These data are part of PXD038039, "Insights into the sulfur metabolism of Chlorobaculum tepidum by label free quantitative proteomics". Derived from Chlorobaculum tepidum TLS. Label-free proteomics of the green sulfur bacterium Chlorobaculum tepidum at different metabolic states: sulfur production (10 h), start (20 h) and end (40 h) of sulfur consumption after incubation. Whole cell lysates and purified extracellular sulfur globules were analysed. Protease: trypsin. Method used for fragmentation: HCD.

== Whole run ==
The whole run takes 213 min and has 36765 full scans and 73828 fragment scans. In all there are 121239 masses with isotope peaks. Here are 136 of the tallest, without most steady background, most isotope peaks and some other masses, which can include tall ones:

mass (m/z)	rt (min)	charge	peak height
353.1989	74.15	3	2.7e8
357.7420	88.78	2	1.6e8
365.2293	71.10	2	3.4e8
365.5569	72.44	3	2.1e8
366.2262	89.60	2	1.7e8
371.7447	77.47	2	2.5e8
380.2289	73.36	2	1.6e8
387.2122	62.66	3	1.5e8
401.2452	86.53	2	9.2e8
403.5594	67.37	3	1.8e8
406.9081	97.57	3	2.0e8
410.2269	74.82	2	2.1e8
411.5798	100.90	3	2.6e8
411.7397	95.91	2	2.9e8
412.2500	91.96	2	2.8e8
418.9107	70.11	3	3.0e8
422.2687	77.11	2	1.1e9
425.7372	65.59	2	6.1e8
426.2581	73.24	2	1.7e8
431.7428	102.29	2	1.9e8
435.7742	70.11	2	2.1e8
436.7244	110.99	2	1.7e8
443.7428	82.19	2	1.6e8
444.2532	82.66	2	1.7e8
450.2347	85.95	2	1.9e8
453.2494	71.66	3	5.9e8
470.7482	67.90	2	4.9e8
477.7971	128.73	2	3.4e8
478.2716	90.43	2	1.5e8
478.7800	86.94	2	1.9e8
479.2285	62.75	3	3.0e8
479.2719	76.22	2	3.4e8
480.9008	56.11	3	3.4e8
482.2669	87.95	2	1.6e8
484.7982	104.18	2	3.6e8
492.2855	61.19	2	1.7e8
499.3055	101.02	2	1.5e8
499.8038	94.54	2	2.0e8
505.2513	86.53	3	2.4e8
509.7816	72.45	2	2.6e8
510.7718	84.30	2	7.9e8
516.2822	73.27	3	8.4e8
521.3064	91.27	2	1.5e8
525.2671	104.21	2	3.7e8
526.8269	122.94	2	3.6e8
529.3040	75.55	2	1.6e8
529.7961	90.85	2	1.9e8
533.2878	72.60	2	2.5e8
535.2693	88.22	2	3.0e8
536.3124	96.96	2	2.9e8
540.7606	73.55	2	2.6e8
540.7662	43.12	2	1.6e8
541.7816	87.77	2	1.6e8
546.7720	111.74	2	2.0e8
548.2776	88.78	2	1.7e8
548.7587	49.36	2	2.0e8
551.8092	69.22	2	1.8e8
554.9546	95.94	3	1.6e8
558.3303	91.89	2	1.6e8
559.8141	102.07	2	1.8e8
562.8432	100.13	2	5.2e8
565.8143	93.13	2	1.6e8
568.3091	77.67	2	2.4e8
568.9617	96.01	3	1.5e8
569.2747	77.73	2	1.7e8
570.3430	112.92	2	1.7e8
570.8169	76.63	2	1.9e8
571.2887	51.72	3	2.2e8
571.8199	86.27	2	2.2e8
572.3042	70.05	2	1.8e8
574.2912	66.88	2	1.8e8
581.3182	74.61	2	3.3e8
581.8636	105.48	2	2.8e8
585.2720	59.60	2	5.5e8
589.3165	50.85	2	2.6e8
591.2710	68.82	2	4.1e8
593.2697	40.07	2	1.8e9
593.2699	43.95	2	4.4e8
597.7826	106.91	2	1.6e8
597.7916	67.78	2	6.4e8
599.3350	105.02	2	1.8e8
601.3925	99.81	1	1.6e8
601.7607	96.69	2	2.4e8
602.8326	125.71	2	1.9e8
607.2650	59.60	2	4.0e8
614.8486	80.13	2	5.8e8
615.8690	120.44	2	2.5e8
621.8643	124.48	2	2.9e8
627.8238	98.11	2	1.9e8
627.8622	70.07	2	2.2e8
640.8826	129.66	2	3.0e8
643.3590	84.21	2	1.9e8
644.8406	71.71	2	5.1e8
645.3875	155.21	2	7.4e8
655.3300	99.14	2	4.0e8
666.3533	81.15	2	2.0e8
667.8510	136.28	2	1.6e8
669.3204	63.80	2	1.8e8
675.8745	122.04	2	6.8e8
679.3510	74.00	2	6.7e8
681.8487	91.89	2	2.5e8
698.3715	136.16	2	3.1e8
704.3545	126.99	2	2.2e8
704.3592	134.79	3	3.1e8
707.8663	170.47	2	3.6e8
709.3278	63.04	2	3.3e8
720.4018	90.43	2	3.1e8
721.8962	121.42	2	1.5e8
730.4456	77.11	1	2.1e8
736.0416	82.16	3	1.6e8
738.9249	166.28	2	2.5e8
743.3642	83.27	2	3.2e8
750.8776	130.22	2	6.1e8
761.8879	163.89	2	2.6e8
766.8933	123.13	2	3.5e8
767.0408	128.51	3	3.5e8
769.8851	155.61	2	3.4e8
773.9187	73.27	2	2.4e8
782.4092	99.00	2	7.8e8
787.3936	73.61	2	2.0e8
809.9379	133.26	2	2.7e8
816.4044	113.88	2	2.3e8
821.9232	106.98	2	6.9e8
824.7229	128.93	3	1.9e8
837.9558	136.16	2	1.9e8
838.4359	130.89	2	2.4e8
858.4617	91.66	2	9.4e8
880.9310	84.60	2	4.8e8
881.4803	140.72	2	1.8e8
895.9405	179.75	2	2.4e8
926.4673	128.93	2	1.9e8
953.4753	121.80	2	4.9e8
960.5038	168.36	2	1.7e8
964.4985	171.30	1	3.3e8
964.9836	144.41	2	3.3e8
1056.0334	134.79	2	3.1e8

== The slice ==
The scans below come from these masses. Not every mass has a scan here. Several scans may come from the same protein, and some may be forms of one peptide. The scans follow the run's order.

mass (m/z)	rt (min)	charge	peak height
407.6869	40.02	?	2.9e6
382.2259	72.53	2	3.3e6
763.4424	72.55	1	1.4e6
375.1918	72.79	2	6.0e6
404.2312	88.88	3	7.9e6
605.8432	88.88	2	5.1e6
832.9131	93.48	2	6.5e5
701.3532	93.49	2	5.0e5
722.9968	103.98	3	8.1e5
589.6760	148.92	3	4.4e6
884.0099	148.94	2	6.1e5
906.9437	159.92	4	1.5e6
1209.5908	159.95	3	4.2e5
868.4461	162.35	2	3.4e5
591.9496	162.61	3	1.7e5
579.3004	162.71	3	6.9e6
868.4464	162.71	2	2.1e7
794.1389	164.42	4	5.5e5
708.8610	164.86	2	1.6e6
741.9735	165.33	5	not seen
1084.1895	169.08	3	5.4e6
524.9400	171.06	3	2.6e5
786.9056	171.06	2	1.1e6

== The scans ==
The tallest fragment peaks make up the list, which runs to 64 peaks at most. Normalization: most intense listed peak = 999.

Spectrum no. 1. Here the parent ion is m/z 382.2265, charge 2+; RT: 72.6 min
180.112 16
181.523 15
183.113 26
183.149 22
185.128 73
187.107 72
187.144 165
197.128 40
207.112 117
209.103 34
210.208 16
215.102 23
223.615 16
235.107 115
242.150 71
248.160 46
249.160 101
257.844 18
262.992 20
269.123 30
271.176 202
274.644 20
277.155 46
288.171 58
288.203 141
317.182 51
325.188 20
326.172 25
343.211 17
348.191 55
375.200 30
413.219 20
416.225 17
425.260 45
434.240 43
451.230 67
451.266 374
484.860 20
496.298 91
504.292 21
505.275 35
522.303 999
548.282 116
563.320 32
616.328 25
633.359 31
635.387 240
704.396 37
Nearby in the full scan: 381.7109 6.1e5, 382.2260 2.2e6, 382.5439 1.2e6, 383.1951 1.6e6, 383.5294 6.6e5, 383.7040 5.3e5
Peak identities: y2 (288.203) | y3 (451.266) | y4 (522.303) | y5 (635.387) | b3 (242.150) | y2-NH3 (271.176) | y3-NH3 (434.240) | y4-H2O (504.292) | y4-NH3 (505.275) | internal AI (185.128) | internal AY-CO (207.112) | internal AY (235.107) | internal YI-CO (249.160) | internal YI (277.155) | internal IAY (348.191)
Likeliest peptide: GAIAYIR (prob. 99%)
Protein: Elongation factor 4 (lepA, Q8KCH0)

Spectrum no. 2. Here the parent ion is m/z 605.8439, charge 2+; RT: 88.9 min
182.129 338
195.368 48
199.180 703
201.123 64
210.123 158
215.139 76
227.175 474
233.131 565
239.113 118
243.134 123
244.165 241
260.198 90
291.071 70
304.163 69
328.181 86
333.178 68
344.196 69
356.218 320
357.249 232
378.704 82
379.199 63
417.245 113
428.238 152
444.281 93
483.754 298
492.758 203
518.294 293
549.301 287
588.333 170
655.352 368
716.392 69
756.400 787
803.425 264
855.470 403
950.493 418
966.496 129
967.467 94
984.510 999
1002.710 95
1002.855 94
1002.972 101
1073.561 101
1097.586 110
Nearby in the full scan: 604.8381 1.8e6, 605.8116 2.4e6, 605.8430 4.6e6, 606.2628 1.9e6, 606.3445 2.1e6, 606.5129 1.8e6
Peak identities: y2 (304.163) | y3 (417.245) | y4 (518.294) | y5 (655.352) | y5^2 (328.181) | y6 (756.400) | y6^2 (378.704) | y7 (855.470) | y7^2 (428.238) | y8 (984.510) | y8^2 (492.758) | y9 (1097.586) | y9^2 (549.301) | b2 (227.175) | b3 (356.218) | y8-H2O (966.496) | y8-H2O^2 (483.754) | a2 (199.180) | internal VT (201.123) | internal TL (215.139) | internal TH (239.113) | internal LE (243.134)
Likeliest peptide: LLEVTHTLER (prob. 99%)
Protein: Elongation factor 4 (lepA, Q8KCH0)
Likely interfering peptide: M[Oxidation]IFSQGSSPLK/2 at m/z 605.81, with y2 (260.198) | y3 (357.249) | y4 (444.281) | y6 (588.333) | y7 (716.392) | y8 (803.425) | y9 (950.493)

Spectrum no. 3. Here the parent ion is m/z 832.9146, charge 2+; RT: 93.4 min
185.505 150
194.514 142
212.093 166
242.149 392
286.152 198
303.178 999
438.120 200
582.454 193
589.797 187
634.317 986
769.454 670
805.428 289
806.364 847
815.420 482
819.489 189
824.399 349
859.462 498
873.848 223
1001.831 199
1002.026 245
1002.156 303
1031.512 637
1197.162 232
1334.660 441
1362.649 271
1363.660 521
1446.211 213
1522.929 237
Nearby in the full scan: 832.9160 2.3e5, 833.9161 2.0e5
Peak identities: y2 (303.178) | y7 (859.462) | y9 (1031.512) | b3 (242.149) | b7 (634.317) | b9 (806.364) | b14 (1362.649) | y2-NH3 (286.152) | a14 (1334.660) | p-NH3^2 (824.399) | internal D[Cation:Na]GDQ (438.120)
Likeliest peptide: AAVAALDGDQSIVEQR and a sodium ion in place of a proton (+21.982 Da), position not fixed by the fragments (prob. 35%)
Protein: Aspartate/prephenate aminotransferase (CT0966, Q8KDS8), if the peptide is right

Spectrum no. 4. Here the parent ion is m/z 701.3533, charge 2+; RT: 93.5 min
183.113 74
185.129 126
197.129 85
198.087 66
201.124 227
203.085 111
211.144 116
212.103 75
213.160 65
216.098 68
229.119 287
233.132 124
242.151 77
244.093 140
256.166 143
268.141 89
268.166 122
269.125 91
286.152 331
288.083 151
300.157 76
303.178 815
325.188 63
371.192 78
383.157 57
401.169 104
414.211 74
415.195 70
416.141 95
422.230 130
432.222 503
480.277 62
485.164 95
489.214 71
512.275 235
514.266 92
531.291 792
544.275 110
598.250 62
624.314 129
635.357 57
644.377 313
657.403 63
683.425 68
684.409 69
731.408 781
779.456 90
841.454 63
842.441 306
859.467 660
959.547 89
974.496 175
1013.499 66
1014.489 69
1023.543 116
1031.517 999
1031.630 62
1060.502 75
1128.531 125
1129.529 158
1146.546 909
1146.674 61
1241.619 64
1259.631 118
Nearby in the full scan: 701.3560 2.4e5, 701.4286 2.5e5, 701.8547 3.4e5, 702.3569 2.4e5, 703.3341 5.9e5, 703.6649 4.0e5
Peak identities: y2 (303.178) | y3 (432.222) | y4 (531.291) | y5 (644.377) | y6 (731.408) | y7 (859.467) | y8 (974.496) | y9 (1031.517) | y10 (1146.546) | y11 (1259.631) | b3 (256.166) | b4 (371.192) | y2-NH3 (286.152) | y3-H2O (414.211) | y3-NH3 (415.195) | y4-NH3 (514.266) | y7-H2O (841.454) | y7-NH3 (842.441) | y9-H2O (1013.499) | y9-NH3 (1014.489) | y10-H2O (1128.531) | y11-H2O (1241.619) | internal SI-H2O (183.113) | internal AL (185.129) | internal QS-H2O (198.087) | internal SI (201.124) | internal IV (213.160) | internal QS (216.098) | internal LD (229.119) | internal DQ (244.093) | internal DGD (288.083) | internal ALD (300.157) | internal LDGD (401.169) | internal DGDQ (416.141) | y10-H2O M+1 (1129.529)
Likeliest peptide: AALDGDQSIVEQR (prob. 99%)
Protein: Aspartate/prephenate aminotransferase (CT0966, Q8KDS8)

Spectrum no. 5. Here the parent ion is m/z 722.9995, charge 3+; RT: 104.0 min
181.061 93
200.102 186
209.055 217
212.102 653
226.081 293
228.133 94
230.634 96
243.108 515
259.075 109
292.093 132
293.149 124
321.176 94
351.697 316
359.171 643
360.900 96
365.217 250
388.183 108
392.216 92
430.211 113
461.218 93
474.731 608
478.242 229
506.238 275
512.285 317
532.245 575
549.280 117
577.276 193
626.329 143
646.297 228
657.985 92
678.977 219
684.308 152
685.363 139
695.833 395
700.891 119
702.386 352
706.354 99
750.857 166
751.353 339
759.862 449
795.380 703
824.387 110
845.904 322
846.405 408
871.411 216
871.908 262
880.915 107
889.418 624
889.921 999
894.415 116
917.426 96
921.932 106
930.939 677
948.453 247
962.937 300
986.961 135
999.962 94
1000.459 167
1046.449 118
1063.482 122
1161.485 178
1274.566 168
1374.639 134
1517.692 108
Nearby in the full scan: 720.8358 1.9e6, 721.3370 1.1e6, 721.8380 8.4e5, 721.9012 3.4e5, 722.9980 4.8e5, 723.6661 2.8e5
Peak identities: y3^2 (230.634) | y5 (702.386) | y5^2 (351.697) | y7 (948.453) | y7^2 (474.731) | y8 (1063.482) | y8^2 (532.245) | y10^2 (646.297) | y11^2 (695.833) | y12^2 (759.862) | y13^2 (795.380) | y14^2 (845.904) | y15^2 (889.418) | y16^2 (962.937) | b2 (243.108) | y5-NH3 (685.363) | y8-NH3 (1046.449) | y9-NH3 (1161.485) | y10-NH3 (1274.566) | y12-H2O^2 (750.857) | y12-NH3^2 (751.353) | y15-NH3^2 (880.915) | y16-CH4SO^2 (930.939) | b2-NH3 (226.081) | internal AQ (200.102) | internal QV (228.133) | internal STAQ (388.183) | y14^2 M+1 (846.405) | y15^2 M+1 (889.921)
Likeliest peptide: NQM[Oxidation]STAQVLDDMDLERER (prob. 99%)
Protein: Elongation factor 4 (lepA, Q8KCH0)

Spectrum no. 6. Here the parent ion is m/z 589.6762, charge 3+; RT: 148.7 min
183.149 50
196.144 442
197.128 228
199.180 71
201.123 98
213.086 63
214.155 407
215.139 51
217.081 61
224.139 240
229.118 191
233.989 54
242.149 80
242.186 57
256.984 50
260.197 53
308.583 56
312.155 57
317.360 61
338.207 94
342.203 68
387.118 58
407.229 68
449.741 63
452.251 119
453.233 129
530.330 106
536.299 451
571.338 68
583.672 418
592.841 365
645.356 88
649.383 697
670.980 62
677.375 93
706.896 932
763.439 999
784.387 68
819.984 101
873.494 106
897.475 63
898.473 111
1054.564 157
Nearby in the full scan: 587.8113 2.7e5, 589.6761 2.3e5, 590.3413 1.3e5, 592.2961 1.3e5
Peak identities: y4 (530.330) | y5 (645.356) | y9^2 (536.299) | y10^2 (592.841) | y11^2 (649.383) | y12^2 (706.896) | y13^2 (763.439) | y14^2 (819.984) | b2 (242.149) | y7-NH3 (898.473) | y7-NH3^2 (449.741) | y9-NH3 (1054.564) | b2-H2O (224.139) | b3-NH3 (338.207) | b4-H2O (452.251) | b4-NH3 (453.233) | a2 (214.155) | p-H2O^3 (583.672) | internal ID-CO (201.123) | internal ID (229.118) | internal IID (342.203)
Likeliest peptide: QIIDLIGVNRDEILR (prob. 99%)
Protein: Elongation factor 4 (lepA, Q8KCH0)

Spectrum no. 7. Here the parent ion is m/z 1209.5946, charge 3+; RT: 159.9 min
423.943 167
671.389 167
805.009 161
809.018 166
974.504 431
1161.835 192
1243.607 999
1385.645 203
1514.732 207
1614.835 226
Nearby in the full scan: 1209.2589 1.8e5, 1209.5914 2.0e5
Peak identities: y9 (974.504) | y12 (1243.607) | y15 (1514.732)
Likeliest peptide: VM[Oxidation]KDSTDVAEYLLTEHYVATVPGDAFGAPENLR isolated at M+2 (prob. 60%)
Protein: Aspartate/prephenate aminotransferase (CT0966, Q8KDS8), if the peptide is right

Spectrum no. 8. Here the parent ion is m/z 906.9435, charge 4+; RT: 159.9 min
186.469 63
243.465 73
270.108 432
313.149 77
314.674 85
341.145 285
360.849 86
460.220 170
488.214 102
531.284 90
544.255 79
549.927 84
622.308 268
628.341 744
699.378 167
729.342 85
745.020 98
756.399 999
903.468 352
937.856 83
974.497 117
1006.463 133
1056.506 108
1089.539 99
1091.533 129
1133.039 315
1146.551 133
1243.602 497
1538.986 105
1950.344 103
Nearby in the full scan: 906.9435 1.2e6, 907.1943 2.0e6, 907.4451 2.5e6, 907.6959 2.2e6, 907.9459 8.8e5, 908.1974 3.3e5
Peak identities: y4 (531.284) | y5 (628.341) | y5^2 (314.674) | y6 (699.378) | y7 (756.399) | y8 (903.468) | y9 (974.497) | y10 (1089.539) | y11 (1146.551) | y12 (1243.602) | y12^2 (622.308) | b17^2 (1006.463) | b19^2 (1091.533) | b7-CH4SO (729.342) | b20-H2O^2 (1133.039) | internal PGD (270.108) | internal PEN (341.145) | internal PGDAF (488.214)
Likeliest peptide: VM[Oxidation]KDSTDVAEYLLTEHYVATVPGDAFGAPENLR (prob. 90%)
Protein: Aspartate/prephenate aminotransferase (CT0966, Q8KDS8)

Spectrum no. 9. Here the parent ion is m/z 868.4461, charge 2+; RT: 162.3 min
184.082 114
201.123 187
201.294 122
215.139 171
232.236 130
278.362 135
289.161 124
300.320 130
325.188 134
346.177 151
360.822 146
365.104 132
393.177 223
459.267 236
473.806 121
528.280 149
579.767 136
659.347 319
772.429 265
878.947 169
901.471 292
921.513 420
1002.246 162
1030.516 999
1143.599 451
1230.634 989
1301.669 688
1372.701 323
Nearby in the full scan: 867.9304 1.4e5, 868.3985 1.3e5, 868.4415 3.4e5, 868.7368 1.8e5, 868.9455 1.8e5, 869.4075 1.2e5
Peak identities: y2 (289.161) | y4 (459.267) | y6 (659.347) | y7 (772.429) | y8 (901.471) | y9 (1030.516) | y10 (1143.599) | y11 (1230.634) | y12 (1301.669) | y13 (1372.701) | b2 (201.123) | b3-H2O (346.177) | internal SYAA (393.177)
Likeliest peptide: LSYAASIEELAEAVNR (prob. 99%)
Protein: Aspartate/prephenate aminotransferase (CT0966, Q8KDS8)

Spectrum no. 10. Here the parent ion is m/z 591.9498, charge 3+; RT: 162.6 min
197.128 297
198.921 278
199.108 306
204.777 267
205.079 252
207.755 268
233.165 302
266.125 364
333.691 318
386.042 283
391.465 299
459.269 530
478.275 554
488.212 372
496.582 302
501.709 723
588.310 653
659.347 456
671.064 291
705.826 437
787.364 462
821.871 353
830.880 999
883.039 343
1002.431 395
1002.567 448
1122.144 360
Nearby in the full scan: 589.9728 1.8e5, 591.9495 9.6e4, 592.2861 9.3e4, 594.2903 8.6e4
Peak identities: y4 (459.269) | y5 (588.310) | y6 (659.347) | y13^2 (705.826) | y14^2 (787.364) | y15^2 (830.880) | y15-H2O^2 (821.871)
Likeliest peptide: LSYAASIEELAEAVNR, carrying a calcium ion in place of two protons (+37.947 Da) at an undetermined site (prob. 40%)
Protein: Aspartate/prephenate aminotransferase (CT0966, Q8KDS8), if the peptide is right

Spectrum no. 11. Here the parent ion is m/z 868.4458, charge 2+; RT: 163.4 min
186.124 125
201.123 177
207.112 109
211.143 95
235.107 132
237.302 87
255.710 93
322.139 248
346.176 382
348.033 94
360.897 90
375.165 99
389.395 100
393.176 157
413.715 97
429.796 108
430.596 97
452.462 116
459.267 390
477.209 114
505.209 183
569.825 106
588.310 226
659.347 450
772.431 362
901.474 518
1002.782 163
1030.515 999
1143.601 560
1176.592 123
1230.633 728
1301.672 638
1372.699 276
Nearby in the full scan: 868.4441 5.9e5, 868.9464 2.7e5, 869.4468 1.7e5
Same precursor as scan 9. The peaks in common include scan 9's y6, y7, y8, y9, y10, y11, y12 and y13.
Peak identities: y4 (459.267) | y5 (588.310) | y6 (659.347) | y7 (772.431) | y8 (901.474) | y9 (1030.515) | y10 (1143.601) | y11 (1230.633) | y12 (1301.672) | y13 (1372.699) | b2 (201.123) | b3-H2O (346.176) | internal YA-CO (207.112) | internal YA (235.107) | internal SYA (322.139) | internal SYAA (393.176)
Likeliest peptide: LSYAASIEELAEAVNR (prob. 99%)
Protein: Aspartate/prephenate aminotransferase (CT0966, Q8KDS8)

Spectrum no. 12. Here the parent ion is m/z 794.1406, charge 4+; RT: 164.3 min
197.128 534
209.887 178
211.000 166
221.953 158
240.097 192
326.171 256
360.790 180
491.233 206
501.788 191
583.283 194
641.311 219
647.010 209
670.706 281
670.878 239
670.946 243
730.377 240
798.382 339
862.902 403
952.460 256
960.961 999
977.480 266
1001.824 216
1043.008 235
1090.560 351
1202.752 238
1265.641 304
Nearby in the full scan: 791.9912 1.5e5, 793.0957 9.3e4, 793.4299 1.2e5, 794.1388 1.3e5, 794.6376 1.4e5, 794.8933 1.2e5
Peak identities: y10 (1265.641) | y13^2 (798.382) | y14^2 (862.902) | y16^2 (960.961) | b9 (977.480) | b10 (1090.560) | b3-NH3 (326.171) | internal PV (197.128) | internal PM[Oxidation]VF (491.233)
Likeliest peptide: DVKPM[Oxidation]VFSGLYPVESNEFEDLRESLEK (prob. 60%)
Protein: Elongation factor 4 (lepA, Q8KCH0), if the peptide is right

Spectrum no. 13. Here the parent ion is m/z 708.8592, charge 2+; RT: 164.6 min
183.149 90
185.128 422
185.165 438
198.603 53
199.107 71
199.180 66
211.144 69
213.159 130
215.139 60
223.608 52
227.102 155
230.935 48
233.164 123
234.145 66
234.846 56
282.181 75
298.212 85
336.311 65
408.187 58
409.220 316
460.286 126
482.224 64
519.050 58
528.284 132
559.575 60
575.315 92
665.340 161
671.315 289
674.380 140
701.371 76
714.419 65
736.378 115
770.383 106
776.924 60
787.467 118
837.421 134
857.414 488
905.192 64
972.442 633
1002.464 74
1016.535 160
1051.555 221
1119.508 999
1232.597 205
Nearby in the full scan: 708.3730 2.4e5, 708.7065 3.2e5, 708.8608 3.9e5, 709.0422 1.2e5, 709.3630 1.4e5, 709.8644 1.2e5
Peak identities: y3 (409.220) | y5 (671.315) | y6 (770.383) | y7 (857.414) | y8 (972.442) | y9 (1119.508) | y10 (1232.597) | b2 (185.128) | b3 (298.212)
Likeliest peptide: ALIFDSVFDAYR (prob. 99%)
Protein: Elongation factor 4 (lepA, Q8KCH0)

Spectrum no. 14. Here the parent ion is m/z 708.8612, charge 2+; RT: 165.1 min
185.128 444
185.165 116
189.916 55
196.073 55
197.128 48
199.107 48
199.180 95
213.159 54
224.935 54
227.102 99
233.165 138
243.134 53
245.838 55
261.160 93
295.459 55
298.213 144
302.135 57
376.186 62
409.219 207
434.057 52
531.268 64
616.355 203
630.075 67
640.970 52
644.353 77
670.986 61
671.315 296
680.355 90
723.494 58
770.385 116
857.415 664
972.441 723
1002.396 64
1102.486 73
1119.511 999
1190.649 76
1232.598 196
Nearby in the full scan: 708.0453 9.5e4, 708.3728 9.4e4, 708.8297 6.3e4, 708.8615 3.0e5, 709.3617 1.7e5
The same precursor as scan 13. The peaks in common include that scan's b3, y3, y5, y6, y7, y8, y9 and y10.
Peak identities: y3 (409.219) | y5 (671.315) | y6 (770.385) | y7 (857.415) | y8 (972.441) | y9 (1119.511) | y10 (1232.598) | b2 (185.128) | b3 (298.213) | y9-NH3 (1102.486) | internal IF-CO (233.165) | internal IF (261.160) | internal DSV (302.135) | internal IFD (376.186)
Likeliest peptide: ALIFDSVFDAYR (prob. 99%)
Protein: Elongation factor 4 (lepA, Q8KCH0)

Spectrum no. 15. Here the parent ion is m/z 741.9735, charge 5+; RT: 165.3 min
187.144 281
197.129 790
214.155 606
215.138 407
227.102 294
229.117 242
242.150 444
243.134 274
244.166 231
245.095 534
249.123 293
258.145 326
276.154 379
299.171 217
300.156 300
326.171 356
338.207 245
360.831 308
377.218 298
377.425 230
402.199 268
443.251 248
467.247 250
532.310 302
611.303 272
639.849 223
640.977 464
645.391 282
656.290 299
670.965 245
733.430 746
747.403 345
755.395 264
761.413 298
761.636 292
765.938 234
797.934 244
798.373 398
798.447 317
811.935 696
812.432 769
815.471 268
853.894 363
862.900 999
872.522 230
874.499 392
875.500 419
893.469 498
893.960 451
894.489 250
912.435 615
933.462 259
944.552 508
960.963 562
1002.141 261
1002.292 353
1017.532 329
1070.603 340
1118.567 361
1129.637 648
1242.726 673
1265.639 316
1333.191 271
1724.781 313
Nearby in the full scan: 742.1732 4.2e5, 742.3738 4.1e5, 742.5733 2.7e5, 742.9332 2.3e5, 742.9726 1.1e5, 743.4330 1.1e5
Peak identities: y2 (276.154) | y6 (761.413) | y7 (874.499) | y9 (1118.567) | y10 (1265.639) | y13^2 (798.373) | y14 (1724.781) | y14^2 (862.900) | y15^2 (912.435) | y16^2 (960.963) | y16^3 (640.977) | b3 (242.150) | b7 (747.403) | b8 (875.500) | b14^2 (755.395) | b15^2 (811.935) | b16^2 (893.469) | y2-H2O (258.145) | y14-H2O^2 (853.894) | a3 (214.155) | internal PVE (326.171) | internal PVESNE (656.290) | b15^2 M+1 (812.432)
Likeliest peptide: LAGYKDVKPM[Oxidation]VFSGLYPVESNEFEDLRESLEK (prob. 90%)
Protein: Elongation factor 4 (lepA, Q8KCH0)
Likely interfering peptide: QIIGQWLLGNTLK/2 at m/z 742.44, with y5 (532.310) | y6 (645.391) | y8 (944.552) | y10 (1129.637) | y11 (1242.726)

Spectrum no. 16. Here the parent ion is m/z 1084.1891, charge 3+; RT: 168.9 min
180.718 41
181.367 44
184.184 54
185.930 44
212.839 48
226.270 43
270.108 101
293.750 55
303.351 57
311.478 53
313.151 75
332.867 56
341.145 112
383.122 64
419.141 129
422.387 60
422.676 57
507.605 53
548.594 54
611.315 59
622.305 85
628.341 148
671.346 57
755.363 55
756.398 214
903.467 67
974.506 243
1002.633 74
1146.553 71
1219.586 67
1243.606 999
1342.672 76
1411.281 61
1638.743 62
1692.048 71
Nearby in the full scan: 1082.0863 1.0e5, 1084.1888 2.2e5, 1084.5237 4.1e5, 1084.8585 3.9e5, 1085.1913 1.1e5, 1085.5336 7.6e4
Compared with scan 8, this peptide measures about 374.20 Da lighter. Recurring here: that scan's y5, y7, y8, y9, y11, y12 and y12^2.
Peak identities: y5 (628.341) | y7 (756.398) | y8 (903.467) | y9 (974.506) | y11 (1146.553) | y12 (1243.606) | y12^2 (622.305) | y13 (1342.672) | b4 (419.141) | y5-NH3 (611.315) | internal PGD (270.108) | internal PEN (341.145)
Likeliest peptide: DSTDVAEYLLTEHYVATVPGDAFGAPENLR (prob. 90%)
Protein: Aspartate/prephenate aminotransferase (CT0966, Q8KDS8)

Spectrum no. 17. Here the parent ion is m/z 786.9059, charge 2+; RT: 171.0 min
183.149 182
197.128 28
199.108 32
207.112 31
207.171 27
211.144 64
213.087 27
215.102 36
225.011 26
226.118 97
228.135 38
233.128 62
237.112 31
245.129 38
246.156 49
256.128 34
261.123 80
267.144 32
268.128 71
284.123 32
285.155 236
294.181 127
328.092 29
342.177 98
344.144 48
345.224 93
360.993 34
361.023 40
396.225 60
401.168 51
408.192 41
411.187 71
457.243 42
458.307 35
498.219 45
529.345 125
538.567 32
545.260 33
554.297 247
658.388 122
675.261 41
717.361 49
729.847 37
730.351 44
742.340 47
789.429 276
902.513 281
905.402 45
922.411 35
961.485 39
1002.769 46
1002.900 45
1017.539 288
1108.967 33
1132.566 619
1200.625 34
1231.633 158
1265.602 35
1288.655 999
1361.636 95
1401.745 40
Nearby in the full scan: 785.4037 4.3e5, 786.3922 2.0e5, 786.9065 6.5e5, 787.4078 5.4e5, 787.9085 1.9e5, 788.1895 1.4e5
Peak identities: y2 (246.156) | y3 (345.224) | y4 (458.307) | y5 (529.345) | y6 (658.388) | y7 (789.429) | y8 (902.513) | y9 (1017.539) | y10 (1132.566) | y11 (1231.633) | y12 (1288.655) | y13 (1401.745) | b3 (285.155) | b4 (342.177) | b3-H2O (267.144) | b3-NH3 (268.128) | internal VD (215.102) | internal GIG (228.135) | internal DDL (344.144)
Likeliest peptide: NGIGVDDLMEAIVAR (prob. 99%)
Protein: Elongation factor 4 (lepA, Q8KCH0)

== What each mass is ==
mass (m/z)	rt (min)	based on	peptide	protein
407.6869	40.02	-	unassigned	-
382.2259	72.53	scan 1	GAIAYIR	lepA
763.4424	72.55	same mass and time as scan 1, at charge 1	GAIAYIR	lepA
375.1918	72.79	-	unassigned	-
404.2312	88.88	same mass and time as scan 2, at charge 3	LLEVTHTLER	lepA
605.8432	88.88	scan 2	LLEVTHTLER	lepA
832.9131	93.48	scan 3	AAVAALDGDQSIVEQR plus a sodium ion in place of a proton (+21.982 Da), site not determined (only a guess)	CT0966, if the peptide is right
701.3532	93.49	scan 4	AALDGDQSIVEQR	CT0966
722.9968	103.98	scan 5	NQM[Oxidation]STAQVLDDMDLERER	lepA
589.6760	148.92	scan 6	QIIDLIGVNRDEILR	lepA
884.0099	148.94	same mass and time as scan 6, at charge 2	QIIDLIGVNRDEILR	lepA
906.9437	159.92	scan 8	VM[Oxidation]KDSTDVAEYLLTEHYVATVPGDAFGAPENLR	CT0966
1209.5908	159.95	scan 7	VM[Oxidation]KDSTDVAEYLLTEHYVATVPGDAFGAPENLR isolated at M+2 (uncertain)	CT0966, if the peptide is right
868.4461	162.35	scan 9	LSYAASIEELAEAVNR	CT0966
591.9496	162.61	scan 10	LSYAASIEELAEAVNR with a calcium ion in place of two protons (+37.947 Da); the site is not settled (only a guess)	CT0966, if the peptide is right
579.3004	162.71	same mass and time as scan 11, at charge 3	LSYAASIEELAEAVNR	CT0966
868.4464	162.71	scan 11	LSYAASIEELAEAVNR	CT0966
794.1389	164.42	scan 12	DVKPM[Oxidation]VFSGLYPVESNEFEDLRESLEK (uncertain)	lepA, if the peptide is right
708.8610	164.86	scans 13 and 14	ALIFDSVFDAYR	lepA
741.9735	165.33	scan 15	LAGYKDVKPM[Oxidation]VFSGLYPVESNEFEDLRESLEK	lepA
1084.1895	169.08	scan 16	DSTDVAEYLLTEHYVATVPGDAFGAPENLR	CT0966
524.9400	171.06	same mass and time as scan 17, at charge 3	NGIGVDDLMEAIVAR	lepA
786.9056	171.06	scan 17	NGIGVDDLMEAIVAR	lepA

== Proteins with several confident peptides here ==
- Scans 1, 2, 5, 6, 13, 14, 15 and 17: 7 peptides of Elongation factor 4 (lepA, Q8KCH0). These scans cover residues 31-58, 154-168, 173-187, 201-219 and 293-324 of its 605 residues. Scan 12 may belong here too.
- Scans 4, 8, 9, 11 and 16: 4 peptides of Aspartate/prephenate aminotransferase (CT0966, Q8KDS8). These scans cover residues 286-298 and 346-394 of its 400 residues. Scans 3, 7 and 10 may belong here too.